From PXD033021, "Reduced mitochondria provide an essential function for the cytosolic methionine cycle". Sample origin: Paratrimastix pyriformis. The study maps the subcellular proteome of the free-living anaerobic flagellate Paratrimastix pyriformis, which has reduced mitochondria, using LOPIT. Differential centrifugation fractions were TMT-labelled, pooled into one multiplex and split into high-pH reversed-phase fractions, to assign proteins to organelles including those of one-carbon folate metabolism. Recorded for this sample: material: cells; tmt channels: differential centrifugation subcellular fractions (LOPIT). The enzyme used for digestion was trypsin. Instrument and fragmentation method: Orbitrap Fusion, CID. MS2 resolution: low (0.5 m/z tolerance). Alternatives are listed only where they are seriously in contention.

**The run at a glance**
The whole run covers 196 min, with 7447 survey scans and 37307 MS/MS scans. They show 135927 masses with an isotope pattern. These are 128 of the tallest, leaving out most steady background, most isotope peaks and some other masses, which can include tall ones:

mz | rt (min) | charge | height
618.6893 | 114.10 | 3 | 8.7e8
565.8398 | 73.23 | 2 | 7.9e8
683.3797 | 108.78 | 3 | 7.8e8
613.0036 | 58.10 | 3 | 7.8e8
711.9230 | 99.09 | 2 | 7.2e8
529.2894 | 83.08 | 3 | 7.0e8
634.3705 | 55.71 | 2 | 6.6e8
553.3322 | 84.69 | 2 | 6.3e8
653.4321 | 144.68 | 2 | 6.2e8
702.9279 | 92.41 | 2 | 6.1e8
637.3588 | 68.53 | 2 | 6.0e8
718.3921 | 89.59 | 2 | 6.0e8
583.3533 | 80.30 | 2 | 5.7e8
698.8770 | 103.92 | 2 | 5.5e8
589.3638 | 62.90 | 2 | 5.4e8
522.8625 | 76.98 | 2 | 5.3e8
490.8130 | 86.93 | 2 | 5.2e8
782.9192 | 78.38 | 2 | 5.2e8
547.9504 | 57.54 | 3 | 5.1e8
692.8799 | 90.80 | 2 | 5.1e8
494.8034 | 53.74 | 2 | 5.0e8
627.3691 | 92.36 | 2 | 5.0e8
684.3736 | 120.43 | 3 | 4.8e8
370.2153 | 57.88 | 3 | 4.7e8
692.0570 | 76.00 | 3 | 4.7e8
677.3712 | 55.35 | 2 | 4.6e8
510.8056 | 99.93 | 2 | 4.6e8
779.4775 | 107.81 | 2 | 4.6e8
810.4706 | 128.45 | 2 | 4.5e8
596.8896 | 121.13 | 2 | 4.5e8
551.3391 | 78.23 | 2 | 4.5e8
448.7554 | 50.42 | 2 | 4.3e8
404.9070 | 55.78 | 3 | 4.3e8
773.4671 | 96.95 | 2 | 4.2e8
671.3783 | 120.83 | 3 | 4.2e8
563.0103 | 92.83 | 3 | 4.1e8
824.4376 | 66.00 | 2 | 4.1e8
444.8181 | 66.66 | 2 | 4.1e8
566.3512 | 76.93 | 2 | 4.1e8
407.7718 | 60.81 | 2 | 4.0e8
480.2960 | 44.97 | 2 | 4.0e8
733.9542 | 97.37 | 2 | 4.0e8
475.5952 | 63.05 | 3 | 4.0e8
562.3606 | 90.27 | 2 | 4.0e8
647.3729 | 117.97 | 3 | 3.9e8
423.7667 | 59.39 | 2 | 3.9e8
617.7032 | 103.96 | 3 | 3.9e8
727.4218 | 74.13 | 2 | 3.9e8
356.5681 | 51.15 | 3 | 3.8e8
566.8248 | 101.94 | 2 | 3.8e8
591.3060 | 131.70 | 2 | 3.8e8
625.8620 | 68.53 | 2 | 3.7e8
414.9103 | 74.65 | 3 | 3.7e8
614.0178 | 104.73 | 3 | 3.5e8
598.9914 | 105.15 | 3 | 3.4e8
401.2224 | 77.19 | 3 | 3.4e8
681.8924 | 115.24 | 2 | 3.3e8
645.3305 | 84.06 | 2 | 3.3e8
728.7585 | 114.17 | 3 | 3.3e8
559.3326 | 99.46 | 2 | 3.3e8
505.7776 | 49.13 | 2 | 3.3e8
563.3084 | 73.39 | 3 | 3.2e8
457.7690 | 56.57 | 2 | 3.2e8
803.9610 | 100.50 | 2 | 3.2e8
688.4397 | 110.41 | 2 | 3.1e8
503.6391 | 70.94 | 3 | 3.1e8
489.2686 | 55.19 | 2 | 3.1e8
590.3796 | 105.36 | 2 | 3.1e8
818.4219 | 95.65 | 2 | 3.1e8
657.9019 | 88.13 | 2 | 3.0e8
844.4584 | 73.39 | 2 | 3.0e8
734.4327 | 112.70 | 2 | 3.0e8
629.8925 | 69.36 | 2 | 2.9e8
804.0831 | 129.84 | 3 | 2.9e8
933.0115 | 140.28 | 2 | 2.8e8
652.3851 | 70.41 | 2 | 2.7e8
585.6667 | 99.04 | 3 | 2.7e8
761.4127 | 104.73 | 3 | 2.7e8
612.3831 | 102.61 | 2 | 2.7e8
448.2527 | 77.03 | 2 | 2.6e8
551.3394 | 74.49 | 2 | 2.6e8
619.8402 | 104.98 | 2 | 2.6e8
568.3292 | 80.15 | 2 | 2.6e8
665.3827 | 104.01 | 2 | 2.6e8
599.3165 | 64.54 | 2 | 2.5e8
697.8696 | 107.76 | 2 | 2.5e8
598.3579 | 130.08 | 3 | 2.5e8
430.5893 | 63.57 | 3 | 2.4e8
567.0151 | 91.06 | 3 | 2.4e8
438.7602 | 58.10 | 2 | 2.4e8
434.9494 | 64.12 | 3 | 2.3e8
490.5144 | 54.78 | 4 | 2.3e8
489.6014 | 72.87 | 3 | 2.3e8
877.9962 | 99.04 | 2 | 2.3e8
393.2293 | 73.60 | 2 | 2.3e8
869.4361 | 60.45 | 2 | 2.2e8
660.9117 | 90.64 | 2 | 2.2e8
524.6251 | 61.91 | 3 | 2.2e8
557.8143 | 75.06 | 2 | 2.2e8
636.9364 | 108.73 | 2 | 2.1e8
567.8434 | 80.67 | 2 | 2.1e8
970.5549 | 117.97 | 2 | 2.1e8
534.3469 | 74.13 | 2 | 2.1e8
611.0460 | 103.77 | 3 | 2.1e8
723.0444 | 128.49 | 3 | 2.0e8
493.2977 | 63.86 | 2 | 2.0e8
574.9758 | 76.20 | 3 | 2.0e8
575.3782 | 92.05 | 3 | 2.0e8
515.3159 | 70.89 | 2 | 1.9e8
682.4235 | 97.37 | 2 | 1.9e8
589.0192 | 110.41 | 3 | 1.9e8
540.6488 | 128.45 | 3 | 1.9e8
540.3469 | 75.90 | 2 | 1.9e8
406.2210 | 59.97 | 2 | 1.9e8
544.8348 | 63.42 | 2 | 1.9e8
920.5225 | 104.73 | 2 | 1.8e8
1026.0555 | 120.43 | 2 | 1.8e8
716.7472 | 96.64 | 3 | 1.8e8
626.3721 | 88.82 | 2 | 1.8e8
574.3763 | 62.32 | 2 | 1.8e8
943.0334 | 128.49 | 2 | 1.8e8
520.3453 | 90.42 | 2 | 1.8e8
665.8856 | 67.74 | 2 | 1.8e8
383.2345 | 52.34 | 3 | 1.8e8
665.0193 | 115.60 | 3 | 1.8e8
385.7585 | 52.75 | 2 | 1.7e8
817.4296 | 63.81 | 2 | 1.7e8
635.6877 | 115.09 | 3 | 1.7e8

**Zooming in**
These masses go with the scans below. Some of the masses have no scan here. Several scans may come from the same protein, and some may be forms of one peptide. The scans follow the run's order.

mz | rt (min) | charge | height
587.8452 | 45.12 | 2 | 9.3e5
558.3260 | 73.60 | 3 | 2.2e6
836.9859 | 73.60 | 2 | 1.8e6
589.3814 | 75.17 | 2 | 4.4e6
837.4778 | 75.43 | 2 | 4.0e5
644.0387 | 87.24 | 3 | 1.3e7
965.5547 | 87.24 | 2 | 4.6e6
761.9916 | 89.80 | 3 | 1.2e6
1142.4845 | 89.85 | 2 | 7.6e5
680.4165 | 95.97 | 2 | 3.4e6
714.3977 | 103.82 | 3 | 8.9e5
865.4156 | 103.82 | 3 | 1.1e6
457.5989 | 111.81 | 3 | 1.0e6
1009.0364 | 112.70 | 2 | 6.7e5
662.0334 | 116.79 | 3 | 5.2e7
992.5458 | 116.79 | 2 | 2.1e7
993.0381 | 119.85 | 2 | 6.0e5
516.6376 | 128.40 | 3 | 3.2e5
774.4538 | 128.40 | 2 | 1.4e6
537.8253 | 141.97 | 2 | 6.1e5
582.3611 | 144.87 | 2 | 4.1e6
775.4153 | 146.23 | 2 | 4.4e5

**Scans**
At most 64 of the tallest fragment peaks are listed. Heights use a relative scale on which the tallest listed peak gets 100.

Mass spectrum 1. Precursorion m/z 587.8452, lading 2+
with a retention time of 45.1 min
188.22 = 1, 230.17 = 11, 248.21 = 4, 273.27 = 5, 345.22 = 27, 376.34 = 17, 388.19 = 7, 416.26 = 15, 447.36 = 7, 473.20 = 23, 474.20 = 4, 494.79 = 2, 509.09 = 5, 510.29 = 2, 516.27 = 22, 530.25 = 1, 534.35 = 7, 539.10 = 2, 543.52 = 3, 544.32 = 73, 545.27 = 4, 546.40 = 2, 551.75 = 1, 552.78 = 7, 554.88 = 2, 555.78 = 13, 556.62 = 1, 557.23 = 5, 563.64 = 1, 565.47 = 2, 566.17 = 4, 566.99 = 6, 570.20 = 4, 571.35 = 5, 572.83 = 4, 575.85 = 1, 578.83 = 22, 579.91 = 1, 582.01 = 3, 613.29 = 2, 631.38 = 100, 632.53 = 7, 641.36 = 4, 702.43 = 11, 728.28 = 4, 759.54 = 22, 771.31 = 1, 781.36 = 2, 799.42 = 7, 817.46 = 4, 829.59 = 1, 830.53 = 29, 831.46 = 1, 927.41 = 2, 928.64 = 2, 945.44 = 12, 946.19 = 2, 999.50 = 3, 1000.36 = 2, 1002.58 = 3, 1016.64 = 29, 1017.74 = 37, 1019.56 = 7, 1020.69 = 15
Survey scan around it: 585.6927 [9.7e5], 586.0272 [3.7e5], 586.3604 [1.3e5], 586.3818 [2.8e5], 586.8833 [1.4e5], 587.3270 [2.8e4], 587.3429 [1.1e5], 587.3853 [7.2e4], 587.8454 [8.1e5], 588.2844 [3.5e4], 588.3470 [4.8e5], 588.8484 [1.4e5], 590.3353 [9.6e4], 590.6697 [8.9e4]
Assignments:
y1	376.34
y2	447.36
y3	534.35
y4	631.38
y5	702.43
y6	759.54
y7	830.53
b1	345.22
b2	416.26
b3	473.20
b4	544.32
b5	641.36
b6	728.28
b7	799.42
a2	388.19
a4 or y3-H2O	516.27
precursor-H2O++	578.83
b3 isotope	474.20
b4 isotope	545.27
y4 isotope	632.53
y7 isotope	831.46
Possible peptides: {"(tmt)-DAGAPSAK(tmt)": "confident, 99%"}

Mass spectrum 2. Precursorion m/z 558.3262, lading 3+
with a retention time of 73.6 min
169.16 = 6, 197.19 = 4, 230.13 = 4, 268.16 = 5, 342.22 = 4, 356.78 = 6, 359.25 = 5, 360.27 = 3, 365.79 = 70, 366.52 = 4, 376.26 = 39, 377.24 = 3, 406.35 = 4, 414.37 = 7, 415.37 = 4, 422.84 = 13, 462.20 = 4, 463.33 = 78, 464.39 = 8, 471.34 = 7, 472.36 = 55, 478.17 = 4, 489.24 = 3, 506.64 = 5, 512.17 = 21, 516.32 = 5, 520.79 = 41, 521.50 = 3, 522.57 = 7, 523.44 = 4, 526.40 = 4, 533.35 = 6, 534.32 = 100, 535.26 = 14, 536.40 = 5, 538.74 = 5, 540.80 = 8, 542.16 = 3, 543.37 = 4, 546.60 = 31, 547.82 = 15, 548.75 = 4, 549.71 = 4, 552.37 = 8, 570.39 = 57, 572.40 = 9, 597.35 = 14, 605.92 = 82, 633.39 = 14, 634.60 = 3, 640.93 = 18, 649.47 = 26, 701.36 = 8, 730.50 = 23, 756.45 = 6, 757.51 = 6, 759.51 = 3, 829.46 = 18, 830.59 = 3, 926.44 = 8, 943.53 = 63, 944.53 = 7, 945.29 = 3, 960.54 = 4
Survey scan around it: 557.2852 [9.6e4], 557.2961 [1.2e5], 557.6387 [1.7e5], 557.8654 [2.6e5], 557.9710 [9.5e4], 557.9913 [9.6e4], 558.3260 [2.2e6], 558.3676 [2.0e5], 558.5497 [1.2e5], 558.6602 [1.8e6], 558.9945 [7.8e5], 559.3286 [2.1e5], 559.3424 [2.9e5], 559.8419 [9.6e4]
Assignments:
y1	376.26
y2	463.33
y3	534.32
y4	633.39
y5	730.50
y5++	365.79
y6++	422.84
b2	471.34
b3	572.40
b4	701.36
b5	829.46
b6	943.53
b6++	472.36
b7++	520.79
b8++	570.39
b9++	605.92
y1-NH3	359.25
y3-H2O	516.32
b10++ or y10-H2O++	649.47
precursor-H2O+++	552.37
y1 isotope	377.24
y2 isotope	464.39
y3 isotope	535.26
b5 isotope	830.59
b6 isotope	944.53
Possible peptides: {"(tmt)-QLTEQNPVASK(tmt)": "confident, 99%"}

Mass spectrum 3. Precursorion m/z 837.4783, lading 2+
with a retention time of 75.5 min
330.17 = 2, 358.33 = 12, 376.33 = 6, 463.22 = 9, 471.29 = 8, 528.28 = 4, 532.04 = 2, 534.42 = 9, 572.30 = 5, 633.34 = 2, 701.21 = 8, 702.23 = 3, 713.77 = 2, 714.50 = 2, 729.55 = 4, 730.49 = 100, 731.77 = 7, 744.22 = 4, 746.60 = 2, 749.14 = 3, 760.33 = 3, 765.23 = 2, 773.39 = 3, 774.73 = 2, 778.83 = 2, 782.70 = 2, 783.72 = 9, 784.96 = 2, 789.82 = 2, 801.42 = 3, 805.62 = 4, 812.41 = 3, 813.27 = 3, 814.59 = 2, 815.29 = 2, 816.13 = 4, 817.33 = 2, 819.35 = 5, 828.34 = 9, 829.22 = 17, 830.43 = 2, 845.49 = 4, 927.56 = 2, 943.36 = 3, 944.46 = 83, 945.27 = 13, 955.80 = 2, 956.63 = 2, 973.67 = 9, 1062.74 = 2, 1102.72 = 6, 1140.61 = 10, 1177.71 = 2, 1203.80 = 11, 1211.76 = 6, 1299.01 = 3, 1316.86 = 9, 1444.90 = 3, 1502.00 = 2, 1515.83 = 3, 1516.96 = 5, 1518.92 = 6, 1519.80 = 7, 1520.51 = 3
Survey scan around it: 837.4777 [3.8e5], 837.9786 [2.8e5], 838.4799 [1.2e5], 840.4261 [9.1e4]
Relative to scan 2, the neutral mass is about 0.99 Da heavier. Recurring here: that scan's b2, b3, y1, y2, y3, y4 and y5.
Assignments:
y1	376.33
y2	463.22
y3	534.42
y4	633.34
y5	730.49
y6	845.49
y7	973.67
y8	1102.72
y9	1203.80
y10	1316.86
b1	358.33
b2	471.29
b3	572.30
b6	944.46
b8	1140.61
b9	1211.76
b5-NH3	812.41
b6-NH3	927.56
a1	330.17
b6 isotope	945.27
Possible peptides: {"(tmt)-QLTEQN(deam)PVASK(tmt)": "confident, 98%"}

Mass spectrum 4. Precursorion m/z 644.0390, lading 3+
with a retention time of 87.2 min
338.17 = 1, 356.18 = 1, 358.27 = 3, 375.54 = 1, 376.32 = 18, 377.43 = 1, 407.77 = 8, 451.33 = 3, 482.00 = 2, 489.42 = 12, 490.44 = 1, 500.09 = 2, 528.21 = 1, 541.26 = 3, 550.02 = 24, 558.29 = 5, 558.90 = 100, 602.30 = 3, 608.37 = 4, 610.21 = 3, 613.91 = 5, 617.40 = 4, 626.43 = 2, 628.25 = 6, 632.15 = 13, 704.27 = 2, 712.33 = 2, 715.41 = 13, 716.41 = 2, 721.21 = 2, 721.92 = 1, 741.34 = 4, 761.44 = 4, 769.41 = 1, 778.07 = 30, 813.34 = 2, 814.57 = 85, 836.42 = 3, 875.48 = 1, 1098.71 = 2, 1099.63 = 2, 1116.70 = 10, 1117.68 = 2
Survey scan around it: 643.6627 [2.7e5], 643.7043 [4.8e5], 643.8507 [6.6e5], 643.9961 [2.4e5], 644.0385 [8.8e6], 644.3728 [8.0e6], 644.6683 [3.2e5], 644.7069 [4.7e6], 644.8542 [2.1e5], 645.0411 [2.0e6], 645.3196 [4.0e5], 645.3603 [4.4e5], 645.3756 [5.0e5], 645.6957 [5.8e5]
Assignments:
y1	376.32
y2	489.42
y3	617.40
y5	761.44
y9	1116.70
y9++	558.90
y10++	608.37
b4	602.30
b5	715.41
b6	814.57
b6++	407.77
b11++	613.91
b14++	778.07
y9-H2O++	550.02
b13-H2O++	712.33
y1 isotope	377.43
y2 isotope	490.44
b5 isotope	716.41
y9 isotope	1117.68
Possible peptides: {"(tmt)-ATAEIVPGSNGSQLK(tmt)": "confident, 99%"}

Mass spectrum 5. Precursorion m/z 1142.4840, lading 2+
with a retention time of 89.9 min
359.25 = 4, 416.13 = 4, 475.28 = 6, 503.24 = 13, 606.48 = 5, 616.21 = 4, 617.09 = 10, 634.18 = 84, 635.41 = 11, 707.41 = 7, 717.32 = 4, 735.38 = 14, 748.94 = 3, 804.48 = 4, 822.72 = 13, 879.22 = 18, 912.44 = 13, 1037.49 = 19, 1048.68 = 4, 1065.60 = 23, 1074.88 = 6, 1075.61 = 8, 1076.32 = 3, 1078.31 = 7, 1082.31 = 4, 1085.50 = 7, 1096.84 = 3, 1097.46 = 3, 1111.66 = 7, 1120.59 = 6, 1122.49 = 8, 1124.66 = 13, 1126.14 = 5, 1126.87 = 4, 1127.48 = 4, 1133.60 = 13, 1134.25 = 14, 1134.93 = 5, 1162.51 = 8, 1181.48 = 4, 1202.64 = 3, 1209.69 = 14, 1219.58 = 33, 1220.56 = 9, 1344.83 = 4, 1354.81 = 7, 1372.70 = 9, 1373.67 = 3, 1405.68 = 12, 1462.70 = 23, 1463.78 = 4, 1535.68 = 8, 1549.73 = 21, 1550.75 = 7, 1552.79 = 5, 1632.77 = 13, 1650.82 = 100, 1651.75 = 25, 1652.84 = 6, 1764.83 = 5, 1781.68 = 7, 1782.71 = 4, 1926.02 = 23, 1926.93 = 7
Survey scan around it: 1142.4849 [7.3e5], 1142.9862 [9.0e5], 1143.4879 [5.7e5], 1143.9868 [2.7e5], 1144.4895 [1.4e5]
Assignments:
y7	912.44
y8	1075.61
y9	1162.51
y10	1219.58
y11	1405.68
y12	1462.70
y13	1549.73
y15	1781.68
y17	1926.02
b1	359.25
b5	735.38
b6	822.72
b7	879.22
b8	1065.60
b9	1122.49
b10	1209.69
b11	1372.70
b12	1535.68
y10-NH3	1202.64
b5-H2O	717.32
b6-H2O	804.48
b11-H2O	1354.81
a3	475.28
a4	606.48
a5	707.41
a8	1037.49
a11	1344.83
b3 or y4-NH3	503.24
y5 or b4	634.18
b13-H2O or y14-H2O	1632.77
y14 or b13	1650.82
precursor-H2O++	1133.60
y10 isotope	1220.56
b11 isotope	1373.67
y12 isotope	1463.78
y13 isotope	1550.75
y15 isotope	1782.71
y17 isotope	1926.93
Possible peptides: {"(tmt)-EGSMTSGWGSYYDNQGC(cam)R": "confident, 99%"}

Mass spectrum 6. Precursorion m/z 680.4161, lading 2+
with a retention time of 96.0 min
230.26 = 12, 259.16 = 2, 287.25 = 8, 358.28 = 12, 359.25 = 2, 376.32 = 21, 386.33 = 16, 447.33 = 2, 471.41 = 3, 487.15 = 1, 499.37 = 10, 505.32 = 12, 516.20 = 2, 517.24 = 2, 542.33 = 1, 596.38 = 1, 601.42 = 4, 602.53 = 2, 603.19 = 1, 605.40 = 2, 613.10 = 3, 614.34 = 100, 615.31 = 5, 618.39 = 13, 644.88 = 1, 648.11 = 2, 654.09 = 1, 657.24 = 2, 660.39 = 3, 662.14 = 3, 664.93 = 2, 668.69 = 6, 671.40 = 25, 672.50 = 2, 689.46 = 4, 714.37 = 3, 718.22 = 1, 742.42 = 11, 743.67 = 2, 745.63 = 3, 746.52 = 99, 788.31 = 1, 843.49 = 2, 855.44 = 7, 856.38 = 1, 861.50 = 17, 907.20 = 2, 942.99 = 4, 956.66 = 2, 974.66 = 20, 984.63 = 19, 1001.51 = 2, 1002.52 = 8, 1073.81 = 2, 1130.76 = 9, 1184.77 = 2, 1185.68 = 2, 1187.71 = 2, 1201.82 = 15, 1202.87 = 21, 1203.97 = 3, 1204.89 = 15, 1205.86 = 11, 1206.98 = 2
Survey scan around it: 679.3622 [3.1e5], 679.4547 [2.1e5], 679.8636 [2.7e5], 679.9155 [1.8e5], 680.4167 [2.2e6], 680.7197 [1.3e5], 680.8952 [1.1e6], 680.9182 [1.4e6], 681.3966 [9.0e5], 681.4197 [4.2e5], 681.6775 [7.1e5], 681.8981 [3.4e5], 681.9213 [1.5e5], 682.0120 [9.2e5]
Assignments:
y1	376.32
y2	505.32
y3	618.39
y4	689.46
y5	746.52
y6	861.50
y7	974.66
y8	1073.81
b1	287.25
b2	386.33
b3	499.37
b4	614.34
b6	742.42
b7	855.44
b8	984.63
y3-NH3	601.42
b4-H2O	596.38
a1	259.16
a3	471.41
a6	714.37
a2 or y1-H2O	358.28
y3-NH3 isotope	602.53
b4 isotope	615.31
b7 isotope	856.38
Possible peptides: {"(tmt)-GVLDGALEK(tmt)": "confident, 99%"}

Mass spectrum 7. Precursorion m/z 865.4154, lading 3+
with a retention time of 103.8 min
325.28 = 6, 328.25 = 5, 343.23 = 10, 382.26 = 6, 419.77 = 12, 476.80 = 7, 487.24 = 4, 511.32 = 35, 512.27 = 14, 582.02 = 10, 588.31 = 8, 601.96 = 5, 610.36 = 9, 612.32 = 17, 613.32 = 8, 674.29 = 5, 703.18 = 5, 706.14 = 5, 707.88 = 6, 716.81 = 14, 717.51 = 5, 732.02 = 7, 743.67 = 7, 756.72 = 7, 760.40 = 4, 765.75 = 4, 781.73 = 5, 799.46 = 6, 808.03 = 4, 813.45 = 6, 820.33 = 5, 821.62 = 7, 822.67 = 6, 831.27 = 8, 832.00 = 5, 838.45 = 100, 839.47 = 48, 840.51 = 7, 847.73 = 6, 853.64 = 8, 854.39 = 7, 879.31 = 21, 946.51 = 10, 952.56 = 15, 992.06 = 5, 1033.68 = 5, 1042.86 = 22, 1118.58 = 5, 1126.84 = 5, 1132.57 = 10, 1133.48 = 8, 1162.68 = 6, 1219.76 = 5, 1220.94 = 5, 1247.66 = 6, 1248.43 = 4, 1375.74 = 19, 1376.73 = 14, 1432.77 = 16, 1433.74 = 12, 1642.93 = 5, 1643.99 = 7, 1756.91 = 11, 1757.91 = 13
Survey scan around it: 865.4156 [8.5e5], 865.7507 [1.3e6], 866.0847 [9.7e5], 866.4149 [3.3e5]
Assignments:
y3	343.23
y5	511.32
y6	612.32
y8	838.45
y8++	419.77
y9	952.56
y9++	476.80
y11	1162.68
y11++	582.02
y12	1219.76
y12++	610.36
y14++	732.02
b2	487.24
b3	588.31
b5	760.40
b9	1132.57
b10	1247.66
b11	1375.74
b12	1432.77
b12++	716.81
b14	1642.93
b15	1756.91
b15++	879.31
b17++	992.06
b18++	1042.86
y3-H2O	325.28
b12-H2O++	707.88
b18-H2O++	1033.68
b7 or y19++	946.51
y5 isotope	512.27
y6 isotope	613.32
y8 isotope	839.47
b9 isotope	1133.48
b11 isotope	1376.73
b12 isotope	1433.74
b15 isotope	1757.91
Possible peptides: {"(tmt)-WATN(deam)GADGEDQGPLNPETPAPAR": "fairly confident, 95%"}

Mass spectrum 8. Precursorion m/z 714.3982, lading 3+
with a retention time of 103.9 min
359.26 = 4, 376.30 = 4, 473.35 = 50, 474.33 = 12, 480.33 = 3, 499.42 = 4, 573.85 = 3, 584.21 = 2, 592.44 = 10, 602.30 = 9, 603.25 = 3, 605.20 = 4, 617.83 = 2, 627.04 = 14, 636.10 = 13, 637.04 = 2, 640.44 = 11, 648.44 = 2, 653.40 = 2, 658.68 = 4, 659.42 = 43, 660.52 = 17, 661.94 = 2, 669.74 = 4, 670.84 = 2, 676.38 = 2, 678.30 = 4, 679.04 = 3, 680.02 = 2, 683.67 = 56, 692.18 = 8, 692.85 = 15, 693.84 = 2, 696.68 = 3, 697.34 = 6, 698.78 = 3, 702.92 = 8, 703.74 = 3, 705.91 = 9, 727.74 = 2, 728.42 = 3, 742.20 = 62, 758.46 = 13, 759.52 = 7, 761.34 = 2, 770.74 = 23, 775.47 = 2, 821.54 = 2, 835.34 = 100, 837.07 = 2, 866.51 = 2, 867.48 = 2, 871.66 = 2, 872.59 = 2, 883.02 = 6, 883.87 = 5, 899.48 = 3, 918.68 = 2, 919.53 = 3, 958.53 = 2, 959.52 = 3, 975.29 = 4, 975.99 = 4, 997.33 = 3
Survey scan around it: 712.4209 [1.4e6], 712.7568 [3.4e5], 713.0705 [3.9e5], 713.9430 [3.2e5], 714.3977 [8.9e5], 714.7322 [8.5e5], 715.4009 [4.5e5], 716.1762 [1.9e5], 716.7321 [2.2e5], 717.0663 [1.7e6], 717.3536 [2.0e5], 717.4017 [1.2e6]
Assignments:
y1	376.30
y2	473.35
y3	602.30
y4	659.42
y5	758.46
y6	871.66
y7	958.53
b2	480.33
b7++	592.44
b8++	636.10
b9++	692.85
b10++	742.20
b11++	770.74
b12++	835.34
y1-NH3	359.26
b8-H2O++	627.04
y2 isotope	474.33
y3 isotope	603.25
y4 isotope	660.52
y5 isotope	759.52
y6 isotope	872.59
Possible peptides: {"(tmt)-LHPEYQWSLVGEPK(tmt)": "confident, 99%"}

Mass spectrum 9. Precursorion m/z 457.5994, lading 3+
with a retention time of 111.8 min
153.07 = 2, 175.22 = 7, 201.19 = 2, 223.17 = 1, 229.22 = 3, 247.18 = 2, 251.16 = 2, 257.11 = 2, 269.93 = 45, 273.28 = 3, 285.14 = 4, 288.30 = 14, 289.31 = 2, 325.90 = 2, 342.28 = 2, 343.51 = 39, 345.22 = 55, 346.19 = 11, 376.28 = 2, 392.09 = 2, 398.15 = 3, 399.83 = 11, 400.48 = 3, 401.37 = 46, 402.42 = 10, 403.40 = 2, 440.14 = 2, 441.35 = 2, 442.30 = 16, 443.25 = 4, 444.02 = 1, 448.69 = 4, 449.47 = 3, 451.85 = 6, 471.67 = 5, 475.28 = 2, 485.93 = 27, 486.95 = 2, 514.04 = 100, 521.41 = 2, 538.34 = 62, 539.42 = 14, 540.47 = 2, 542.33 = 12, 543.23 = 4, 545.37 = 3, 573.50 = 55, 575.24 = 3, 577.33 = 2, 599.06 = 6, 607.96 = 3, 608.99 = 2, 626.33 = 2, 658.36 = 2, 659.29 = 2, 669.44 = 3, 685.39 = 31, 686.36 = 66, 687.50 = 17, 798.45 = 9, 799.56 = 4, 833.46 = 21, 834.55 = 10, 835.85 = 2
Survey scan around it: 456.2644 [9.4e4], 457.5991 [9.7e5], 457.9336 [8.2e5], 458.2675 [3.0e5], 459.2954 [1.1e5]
Assignments:
y1	175.22
y2	288.30
y3	401.37
y3++	201.19
y4	538.34
y4++	269.93
y5	685.39
y6	798.45
y6++	399.83
y8++	514.04
b1	345.22
b2	442.30
b4	686.36
b5	833.46
b6++	485.93
b7++	542.33
b8++	599.06
a3	545.37
y5++ or b4++	343.51
y3 isotope	402.42
b2 isotope	443.25
y4 isotope	539.42
b4 isotope	687.50
y6 isotope	799.56
b5 isotope	834.55
Possible peptides: {"(tmt)-DPMLFHLLR": "confident, 99%"}

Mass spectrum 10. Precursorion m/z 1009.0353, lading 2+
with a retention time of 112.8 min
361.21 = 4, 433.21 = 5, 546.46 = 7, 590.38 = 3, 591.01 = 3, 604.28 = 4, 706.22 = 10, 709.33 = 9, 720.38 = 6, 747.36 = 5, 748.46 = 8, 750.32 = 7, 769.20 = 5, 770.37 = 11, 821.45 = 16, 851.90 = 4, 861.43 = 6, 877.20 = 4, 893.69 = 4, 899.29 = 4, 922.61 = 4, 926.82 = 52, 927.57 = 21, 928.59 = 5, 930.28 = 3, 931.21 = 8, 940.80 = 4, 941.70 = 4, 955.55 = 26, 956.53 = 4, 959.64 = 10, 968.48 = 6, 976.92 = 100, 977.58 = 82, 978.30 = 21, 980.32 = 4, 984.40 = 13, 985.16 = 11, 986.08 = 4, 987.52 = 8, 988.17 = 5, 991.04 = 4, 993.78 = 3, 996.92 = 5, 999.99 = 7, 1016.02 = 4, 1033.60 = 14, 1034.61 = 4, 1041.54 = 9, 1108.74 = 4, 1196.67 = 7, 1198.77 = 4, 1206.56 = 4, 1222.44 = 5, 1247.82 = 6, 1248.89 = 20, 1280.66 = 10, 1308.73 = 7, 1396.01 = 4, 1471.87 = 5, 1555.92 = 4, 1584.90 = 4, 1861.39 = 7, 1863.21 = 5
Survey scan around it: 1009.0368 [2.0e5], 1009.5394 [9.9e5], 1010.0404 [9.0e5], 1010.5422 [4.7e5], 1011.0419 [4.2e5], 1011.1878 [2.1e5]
Assignments:
y2	433.21
y3	546.46
y4	709.33
y7	976.92
y8	1033.60
y9	1196.67
y13	1555.92
b1	361.21
b5	750.32
b6	821.45
b7	984.40
b8	1041.54
b11	1308.73
b12	1471.87
b13	1584.90
y6-H2O	861.43
y7-NH3	959.64
b3-H2O	604.28
a11	1280.66
precursor-H2O++	999.99
y8 isotope	1034.61
Possible peptides: {"(tmt)-MTC(cam)GAAYGPGIYLGK(tmt)": "confident, 99%"}

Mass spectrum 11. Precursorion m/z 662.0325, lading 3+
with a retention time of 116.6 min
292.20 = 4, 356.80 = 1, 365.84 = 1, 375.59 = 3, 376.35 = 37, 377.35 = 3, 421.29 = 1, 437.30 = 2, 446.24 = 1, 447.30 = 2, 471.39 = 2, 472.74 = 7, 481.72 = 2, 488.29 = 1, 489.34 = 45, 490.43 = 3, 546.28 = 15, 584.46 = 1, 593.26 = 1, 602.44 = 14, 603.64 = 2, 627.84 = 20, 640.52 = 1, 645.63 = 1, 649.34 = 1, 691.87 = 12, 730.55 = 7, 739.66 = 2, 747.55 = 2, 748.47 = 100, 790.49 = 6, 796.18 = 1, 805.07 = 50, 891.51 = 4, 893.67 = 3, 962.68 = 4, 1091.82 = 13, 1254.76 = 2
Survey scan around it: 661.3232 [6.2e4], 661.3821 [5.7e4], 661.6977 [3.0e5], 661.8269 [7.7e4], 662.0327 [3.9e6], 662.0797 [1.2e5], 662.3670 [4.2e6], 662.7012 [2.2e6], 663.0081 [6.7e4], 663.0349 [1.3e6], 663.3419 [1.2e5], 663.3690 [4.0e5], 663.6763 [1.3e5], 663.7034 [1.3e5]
Assignments:
y1	376.35
y3	602.44
y4	730.55
y5	893.67
y5++	447.30
b5	790.49
b6	891.51
b7	962.68
b7++	481.72
b8++	546.28
b9	1254.76
b9++	627.84
b10++	691.87
b12++	805.07
b7-H2O++	472.74
b2 or y2	489.34
y11++ or b11++	748.47
y1 isotope	377.35
y3 isotope	603.64
Possible peptides: {"(tmt)-C(cam)VSDVTAEYQLLK(tmt)": "confident, 99%"}

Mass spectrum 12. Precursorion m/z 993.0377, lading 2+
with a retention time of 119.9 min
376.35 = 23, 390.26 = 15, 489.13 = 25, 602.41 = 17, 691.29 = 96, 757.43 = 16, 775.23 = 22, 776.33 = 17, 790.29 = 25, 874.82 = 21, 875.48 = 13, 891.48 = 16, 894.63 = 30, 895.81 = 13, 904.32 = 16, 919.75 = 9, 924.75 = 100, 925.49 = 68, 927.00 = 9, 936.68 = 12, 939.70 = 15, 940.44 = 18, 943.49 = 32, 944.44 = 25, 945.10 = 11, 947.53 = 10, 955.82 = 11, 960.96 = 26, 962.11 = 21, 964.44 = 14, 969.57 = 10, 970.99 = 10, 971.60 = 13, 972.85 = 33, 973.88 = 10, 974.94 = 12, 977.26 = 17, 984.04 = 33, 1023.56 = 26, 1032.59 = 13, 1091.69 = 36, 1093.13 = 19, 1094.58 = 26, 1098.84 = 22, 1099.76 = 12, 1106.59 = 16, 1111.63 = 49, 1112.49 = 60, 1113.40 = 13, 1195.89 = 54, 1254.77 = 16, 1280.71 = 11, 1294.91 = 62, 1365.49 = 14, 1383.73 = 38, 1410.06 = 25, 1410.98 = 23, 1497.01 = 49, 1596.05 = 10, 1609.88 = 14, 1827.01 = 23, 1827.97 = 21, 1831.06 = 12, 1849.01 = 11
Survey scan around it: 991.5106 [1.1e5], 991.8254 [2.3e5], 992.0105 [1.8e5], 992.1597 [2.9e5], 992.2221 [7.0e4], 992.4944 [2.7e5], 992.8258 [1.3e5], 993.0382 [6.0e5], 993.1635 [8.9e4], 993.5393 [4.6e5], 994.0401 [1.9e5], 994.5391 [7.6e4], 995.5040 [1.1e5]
Compared with scan 11, this peptide measures about 0.99 Da heavier. Shared peaks include scan 11's b5, b6, b9, y1 and y3.
Assignments:
y1	376.35
y3	602.41
y5	894.63
y6	1023.56
y7	1094.58
y8	1195.89
y9	1294.91
y10	1410.06
y11	1497.01
y12	1596.05
b1	390.26
b4	691.29
b5	790.29
b6	891.48
b8	1091.69
b9	1254.77
b10	1383.73
b12	1609.88
b2 or y2	489.13
precursor-H2O++	984.04
y5 isotope	895.81
y10 isotope	1410.98
Possible peptides: {"(tmt)-C(cam)VSDVTAEYQ(deam)LLK(tmt)": "confident, 99%"}

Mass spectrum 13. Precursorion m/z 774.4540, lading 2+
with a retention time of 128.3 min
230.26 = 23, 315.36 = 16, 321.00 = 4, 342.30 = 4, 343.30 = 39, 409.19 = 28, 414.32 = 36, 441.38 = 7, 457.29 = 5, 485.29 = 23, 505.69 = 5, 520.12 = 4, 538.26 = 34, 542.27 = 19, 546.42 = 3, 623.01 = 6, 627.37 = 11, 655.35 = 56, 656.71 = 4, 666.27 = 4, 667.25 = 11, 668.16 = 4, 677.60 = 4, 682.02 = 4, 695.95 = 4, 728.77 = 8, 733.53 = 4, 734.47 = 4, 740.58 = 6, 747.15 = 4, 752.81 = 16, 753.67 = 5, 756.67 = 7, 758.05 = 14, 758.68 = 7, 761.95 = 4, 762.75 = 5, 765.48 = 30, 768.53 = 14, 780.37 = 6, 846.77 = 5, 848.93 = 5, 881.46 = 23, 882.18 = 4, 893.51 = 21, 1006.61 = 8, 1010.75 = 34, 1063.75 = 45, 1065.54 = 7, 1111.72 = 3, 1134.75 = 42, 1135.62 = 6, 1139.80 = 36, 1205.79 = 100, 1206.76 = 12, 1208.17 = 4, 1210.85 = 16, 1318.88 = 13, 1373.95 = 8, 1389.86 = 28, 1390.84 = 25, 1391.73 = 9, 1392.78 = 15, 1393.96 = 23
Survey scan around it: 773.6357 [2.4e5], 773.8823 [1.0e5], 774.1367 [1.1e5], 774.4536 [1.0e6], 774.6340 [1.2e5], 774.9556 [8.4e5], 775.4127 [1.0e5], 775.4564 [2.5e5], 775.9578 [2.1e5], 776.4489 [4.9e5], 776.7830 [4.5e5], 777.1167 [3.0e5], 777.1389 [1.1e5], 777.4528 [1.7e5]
Assignments:
y3	409.19
y4	538.26
y5	667.25
y6	780.37
y7	893.51
y8	1006.61
y9	1063.75
y10	1134.75
y11	1205.79
b1	343.30
b2	414.32
b3	485.29
b4	542.27
b5	655.35
b6	768.53
b7	881.46
b8	1010.75
b9	1139.80
b10	1210.85
b11	1373.95
a1	315.36
a3	457.29
a5	627.37
a6	740.58
a9	1111.72
precursor-H2O++	765.48
y5 isotope	668.16
y10 isotope	1135.62
y11 isotope	1206.76
Possible peptides: {"(tmt)-IAAGLLLEEAYR": "confident, 99%"}

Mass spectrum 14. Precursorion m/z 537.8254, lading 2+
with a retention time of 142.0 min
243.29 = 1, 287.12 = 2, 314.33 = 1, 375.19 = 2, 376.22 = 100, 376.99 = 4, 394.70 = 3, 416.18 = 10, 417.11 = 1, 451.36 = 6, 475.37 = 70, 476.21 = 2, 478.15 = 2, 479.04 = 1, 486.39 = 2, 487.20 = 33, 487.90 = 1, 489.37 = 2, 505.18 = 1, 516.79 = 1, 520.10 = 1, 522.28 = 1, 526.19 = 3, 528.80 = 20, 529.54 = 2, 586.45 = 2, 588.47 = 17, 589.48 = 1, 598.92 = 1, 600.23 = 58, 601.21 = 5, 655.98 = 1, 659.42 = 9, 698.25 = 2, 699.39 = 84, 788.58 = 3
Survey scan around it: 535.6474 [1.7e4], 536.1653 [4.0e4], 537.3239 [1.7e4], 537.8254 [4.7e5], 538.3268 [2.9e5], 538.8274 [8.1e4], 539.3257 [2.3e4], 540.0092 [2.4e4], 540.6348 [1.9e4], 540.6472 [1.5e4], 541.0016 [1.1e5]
Assignments:
y1	376.22
y2	475.37
y3	588.47
y4	659.42
y5	788.58
y5++	394.70
y6++	451.36
b2	287.12
b3	416.18
b4	487.20
b5	600.23
b6	699.39
precursor-H2O++	528.80
b3 isotope	417.11
y2 isotope	476.21
y3 isotope	589.48
b5 isotope	601.21
Possible peptides: {"(ac)-MIEALVK(tmt)": "confident, 99%"}

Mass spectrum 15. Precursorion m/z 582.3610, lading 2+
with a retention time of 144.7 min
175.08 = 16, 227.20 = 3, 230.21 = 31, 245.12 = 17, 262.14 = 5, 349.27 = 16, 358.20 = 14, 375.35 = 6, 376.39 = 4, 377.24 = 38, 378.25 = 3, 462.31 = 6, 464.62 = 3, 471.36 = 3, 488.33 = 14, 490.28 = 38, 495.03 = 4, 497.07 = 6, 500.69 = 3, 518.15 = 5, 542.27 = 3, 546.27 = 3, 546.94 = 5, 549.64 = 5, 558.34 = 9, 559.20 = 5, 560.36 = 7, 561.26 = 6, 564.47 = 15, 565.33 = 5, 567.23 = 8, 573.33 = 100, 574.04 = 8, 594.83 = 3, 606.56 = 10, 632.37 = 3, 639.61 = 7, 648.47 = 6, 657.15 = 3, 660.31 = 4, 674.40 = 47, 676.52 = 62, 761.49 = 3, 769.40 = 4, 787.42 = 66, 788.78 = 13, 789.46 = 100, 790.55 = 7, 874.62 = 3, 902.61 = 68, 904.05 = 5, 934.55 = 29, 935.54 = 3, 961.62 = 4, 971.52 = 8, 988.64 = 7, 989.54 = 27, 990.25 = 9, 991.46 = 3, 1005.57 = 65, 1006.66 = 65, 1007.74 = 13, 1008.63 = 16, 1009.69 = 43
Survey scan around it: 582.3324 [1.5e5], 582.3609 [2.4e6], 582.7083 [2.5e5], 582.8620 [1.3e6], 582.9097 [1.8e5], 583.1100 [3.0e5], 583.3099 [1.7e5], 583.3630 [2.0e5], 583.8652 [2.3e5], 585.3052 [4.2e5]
Assignments:
y1	175.08
y2	262.14
y3	375.35
y4	488.33
y5	674.40
y6	787.42
b1	377.24
b2	490.28
b3	676.52
b4	789.46
b5	902.61
b6	989.54
y3-NH3	358.20
y4-NH3	471.36
y6-H2O	769.40
b6-H2O	971.52
a1	349.27
a2	462.31
a3	648.47
a4	761.49
a6	961.62
y2-NH3 or y4++	245.12
precursor-H2O++	573.33
b1 isotope	378.25
b4 isotope	790.55
Possible peptides: {"(tmt)-FLWLLSR": "confident, 99%"}

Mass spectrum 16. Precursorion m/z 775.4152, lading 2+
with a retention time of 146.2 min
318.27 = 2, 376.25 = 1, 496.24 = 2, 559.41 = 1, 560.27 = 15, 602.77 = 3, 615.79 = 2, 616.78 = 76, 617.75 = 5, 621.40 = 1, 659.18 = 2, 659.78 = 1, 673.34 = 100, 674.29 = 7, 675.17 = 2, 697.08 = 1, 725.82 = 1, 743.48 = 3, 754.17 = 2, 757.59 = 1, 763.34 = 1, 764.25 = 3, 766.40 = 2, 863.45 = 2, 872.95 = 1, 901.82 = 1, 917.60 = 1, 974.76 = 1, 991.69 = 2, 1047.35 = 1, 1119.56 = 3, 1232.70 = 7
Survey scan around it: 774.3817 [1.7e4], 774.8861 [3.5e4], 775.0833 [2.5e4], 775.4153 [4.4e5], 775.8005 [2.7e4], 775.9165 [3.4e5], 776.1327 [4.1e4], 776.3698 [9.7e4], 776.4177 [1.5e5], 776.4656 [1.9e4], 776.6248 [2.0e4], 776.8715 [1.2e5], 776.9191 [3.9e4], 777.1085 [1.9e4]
Assignments:
y2	318.27
y4	559.41
b5	764.25
b6	863.45
b7	991.69
b8	1119.56
b8++	560.27
Possible peptides: {"(tmt)-AQGYDVQQLIW": "fairly confident, 90%"}

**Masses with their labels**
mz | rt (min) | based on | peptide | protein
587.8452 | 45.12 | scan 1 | (tmt)-DAGAPSAK(tmt) | Membrane protein (A0ABQ8ULF5)
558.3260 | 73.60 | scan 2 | (tmt)-QLTEQNPVASK(tmt) | 60S ribosomal protein L11 (A0ABQ8UFL0)
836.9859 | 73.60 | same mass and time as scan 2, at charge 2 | (tmt)-QLTEQNPVASK(tmt) | 60S ribosomal protein L11 (A0ABQ8UFL0)
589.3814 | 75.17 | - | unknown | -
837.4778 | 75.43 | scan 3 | (tmt)-QLTEQN(deam)PVASK(tmt) | 60S ribosomal protein L11 (A0ABQ8UFL0)
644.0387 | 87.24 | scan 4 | (tmt)-ATAEIVPGSNGSQLK(tmt) | Membrane protein (A0ABQ8ULF5)
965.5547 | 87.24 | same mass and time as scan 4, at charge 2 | (tmt)-ATAEIVPGSNGSQLK(tmt) | Membrane protein (A0ABQ8ULF5)
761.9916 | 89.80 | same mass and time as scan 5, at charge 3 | (tmt)-EGSMTSGWGSYYDNQGC(cam)R | CUB domain-containing protein (A0ABQ8UVL7)
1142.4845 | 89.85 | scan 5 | (tmt)-EGSMTSGWGSYYDNQGC(cam)R | CUB domain-containing protein (A0ABQ8UVL7)
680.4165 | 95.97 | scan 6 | (tmt)-GVLDGALEK(tmt) | CYRIA/CYRIB Rac1 binding domain-containing protein (A0ABQ8UC67)
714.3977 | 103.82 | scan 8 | (tmt)-LHPEYQWSLVGEPK(tmt) | Membrane protein (A0ABQ8ULF5)
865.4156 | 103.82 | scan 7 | (tmt)-WATN(deam)GADGEDQGPLNPETPAPAR | CUB domain-containing protein (A0ABQ8UVL7)
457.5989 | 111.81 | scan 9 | (tmt)-DPMLFHLLR | Parp8 protein (A0ABQ8UPK0)
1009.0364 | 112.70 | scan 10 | (tmt)-MTC(cam)GAAYGPGIYLGK(tmt) | Parp8 protein (A0ABQ8UPK0)
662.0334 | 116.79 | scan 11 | (tmt)-C(cam)VSDVTAEYQLLK(tmt) | Membrane protein (A0ABQ8ULF5)
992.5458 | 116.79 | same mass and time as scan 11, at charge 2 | (tmt)-C(cam)VSDVTAEYQLLK(tmt) | Membrane protein (A0ABQ8ULF5)
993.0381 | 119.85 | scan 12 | (tmt)-C(cam)VSDVTAEYQ(deam)LLK(tmt) | Membrane protein (A0ABQ8ULF5)
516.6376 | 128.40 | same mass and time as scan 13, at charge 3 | (tmt)-IAAGLLLEEAYR | CYRIA/CYRIB Rac1 binding domain-containing protein (A0ABQ8UC67)
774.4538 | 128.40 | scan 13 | (tmt)-IAAGLLLEEAYR | CYRIA/CYRIB Rac1 binding domain-containing protein (A0ABQ8UC67)
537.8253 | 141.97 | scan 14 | (ac)-MIEALVK(tmt) | CYRIA/CYRIB Rac1 binding domain-containing protein (A0ABQ8UC67)
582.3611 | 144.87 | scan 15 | (tmt)-FLWLLSR | Membrane protein (A0ABQ8ULF5)
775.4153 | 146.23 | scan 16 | (tmt)-AQGYDVQQLIW | Membrane protein (A0ABQ8ULF5)

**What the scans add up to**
- Scans 1, 4, 8, 11, 12, 15 and 16: 6 peptides of Membrane protein (PAPYR_5999, A0ABQ8ULF5). These scans cover residues 65-72, 146-158, 180-194, 210-223, 226-232 and 250-260 of its 269 residues.
- Scans 5 and 7: 2 peptides of CUB domain-containing protein (PAPYR_1095, A0ABQ8UVL7). These scans cover residues 158-175 and 712-734 of its 829 residues.
- Scans 6, 13 and 14: 3 peptides of CYRIA/CYRIB Rac1 binding domain-containing protein (PAPYR_10891, A0ABQ8UC67). These scans cover residues 1-7, 825-836 and 1091-1099 of its 1400 residues.
- Scans 9 and 10: 2 peptides of Parp8 protein (PAPYR_2539, A0ABQ8UPK0). These scans cover residues 583-591 and 671-685 of its 795 residues.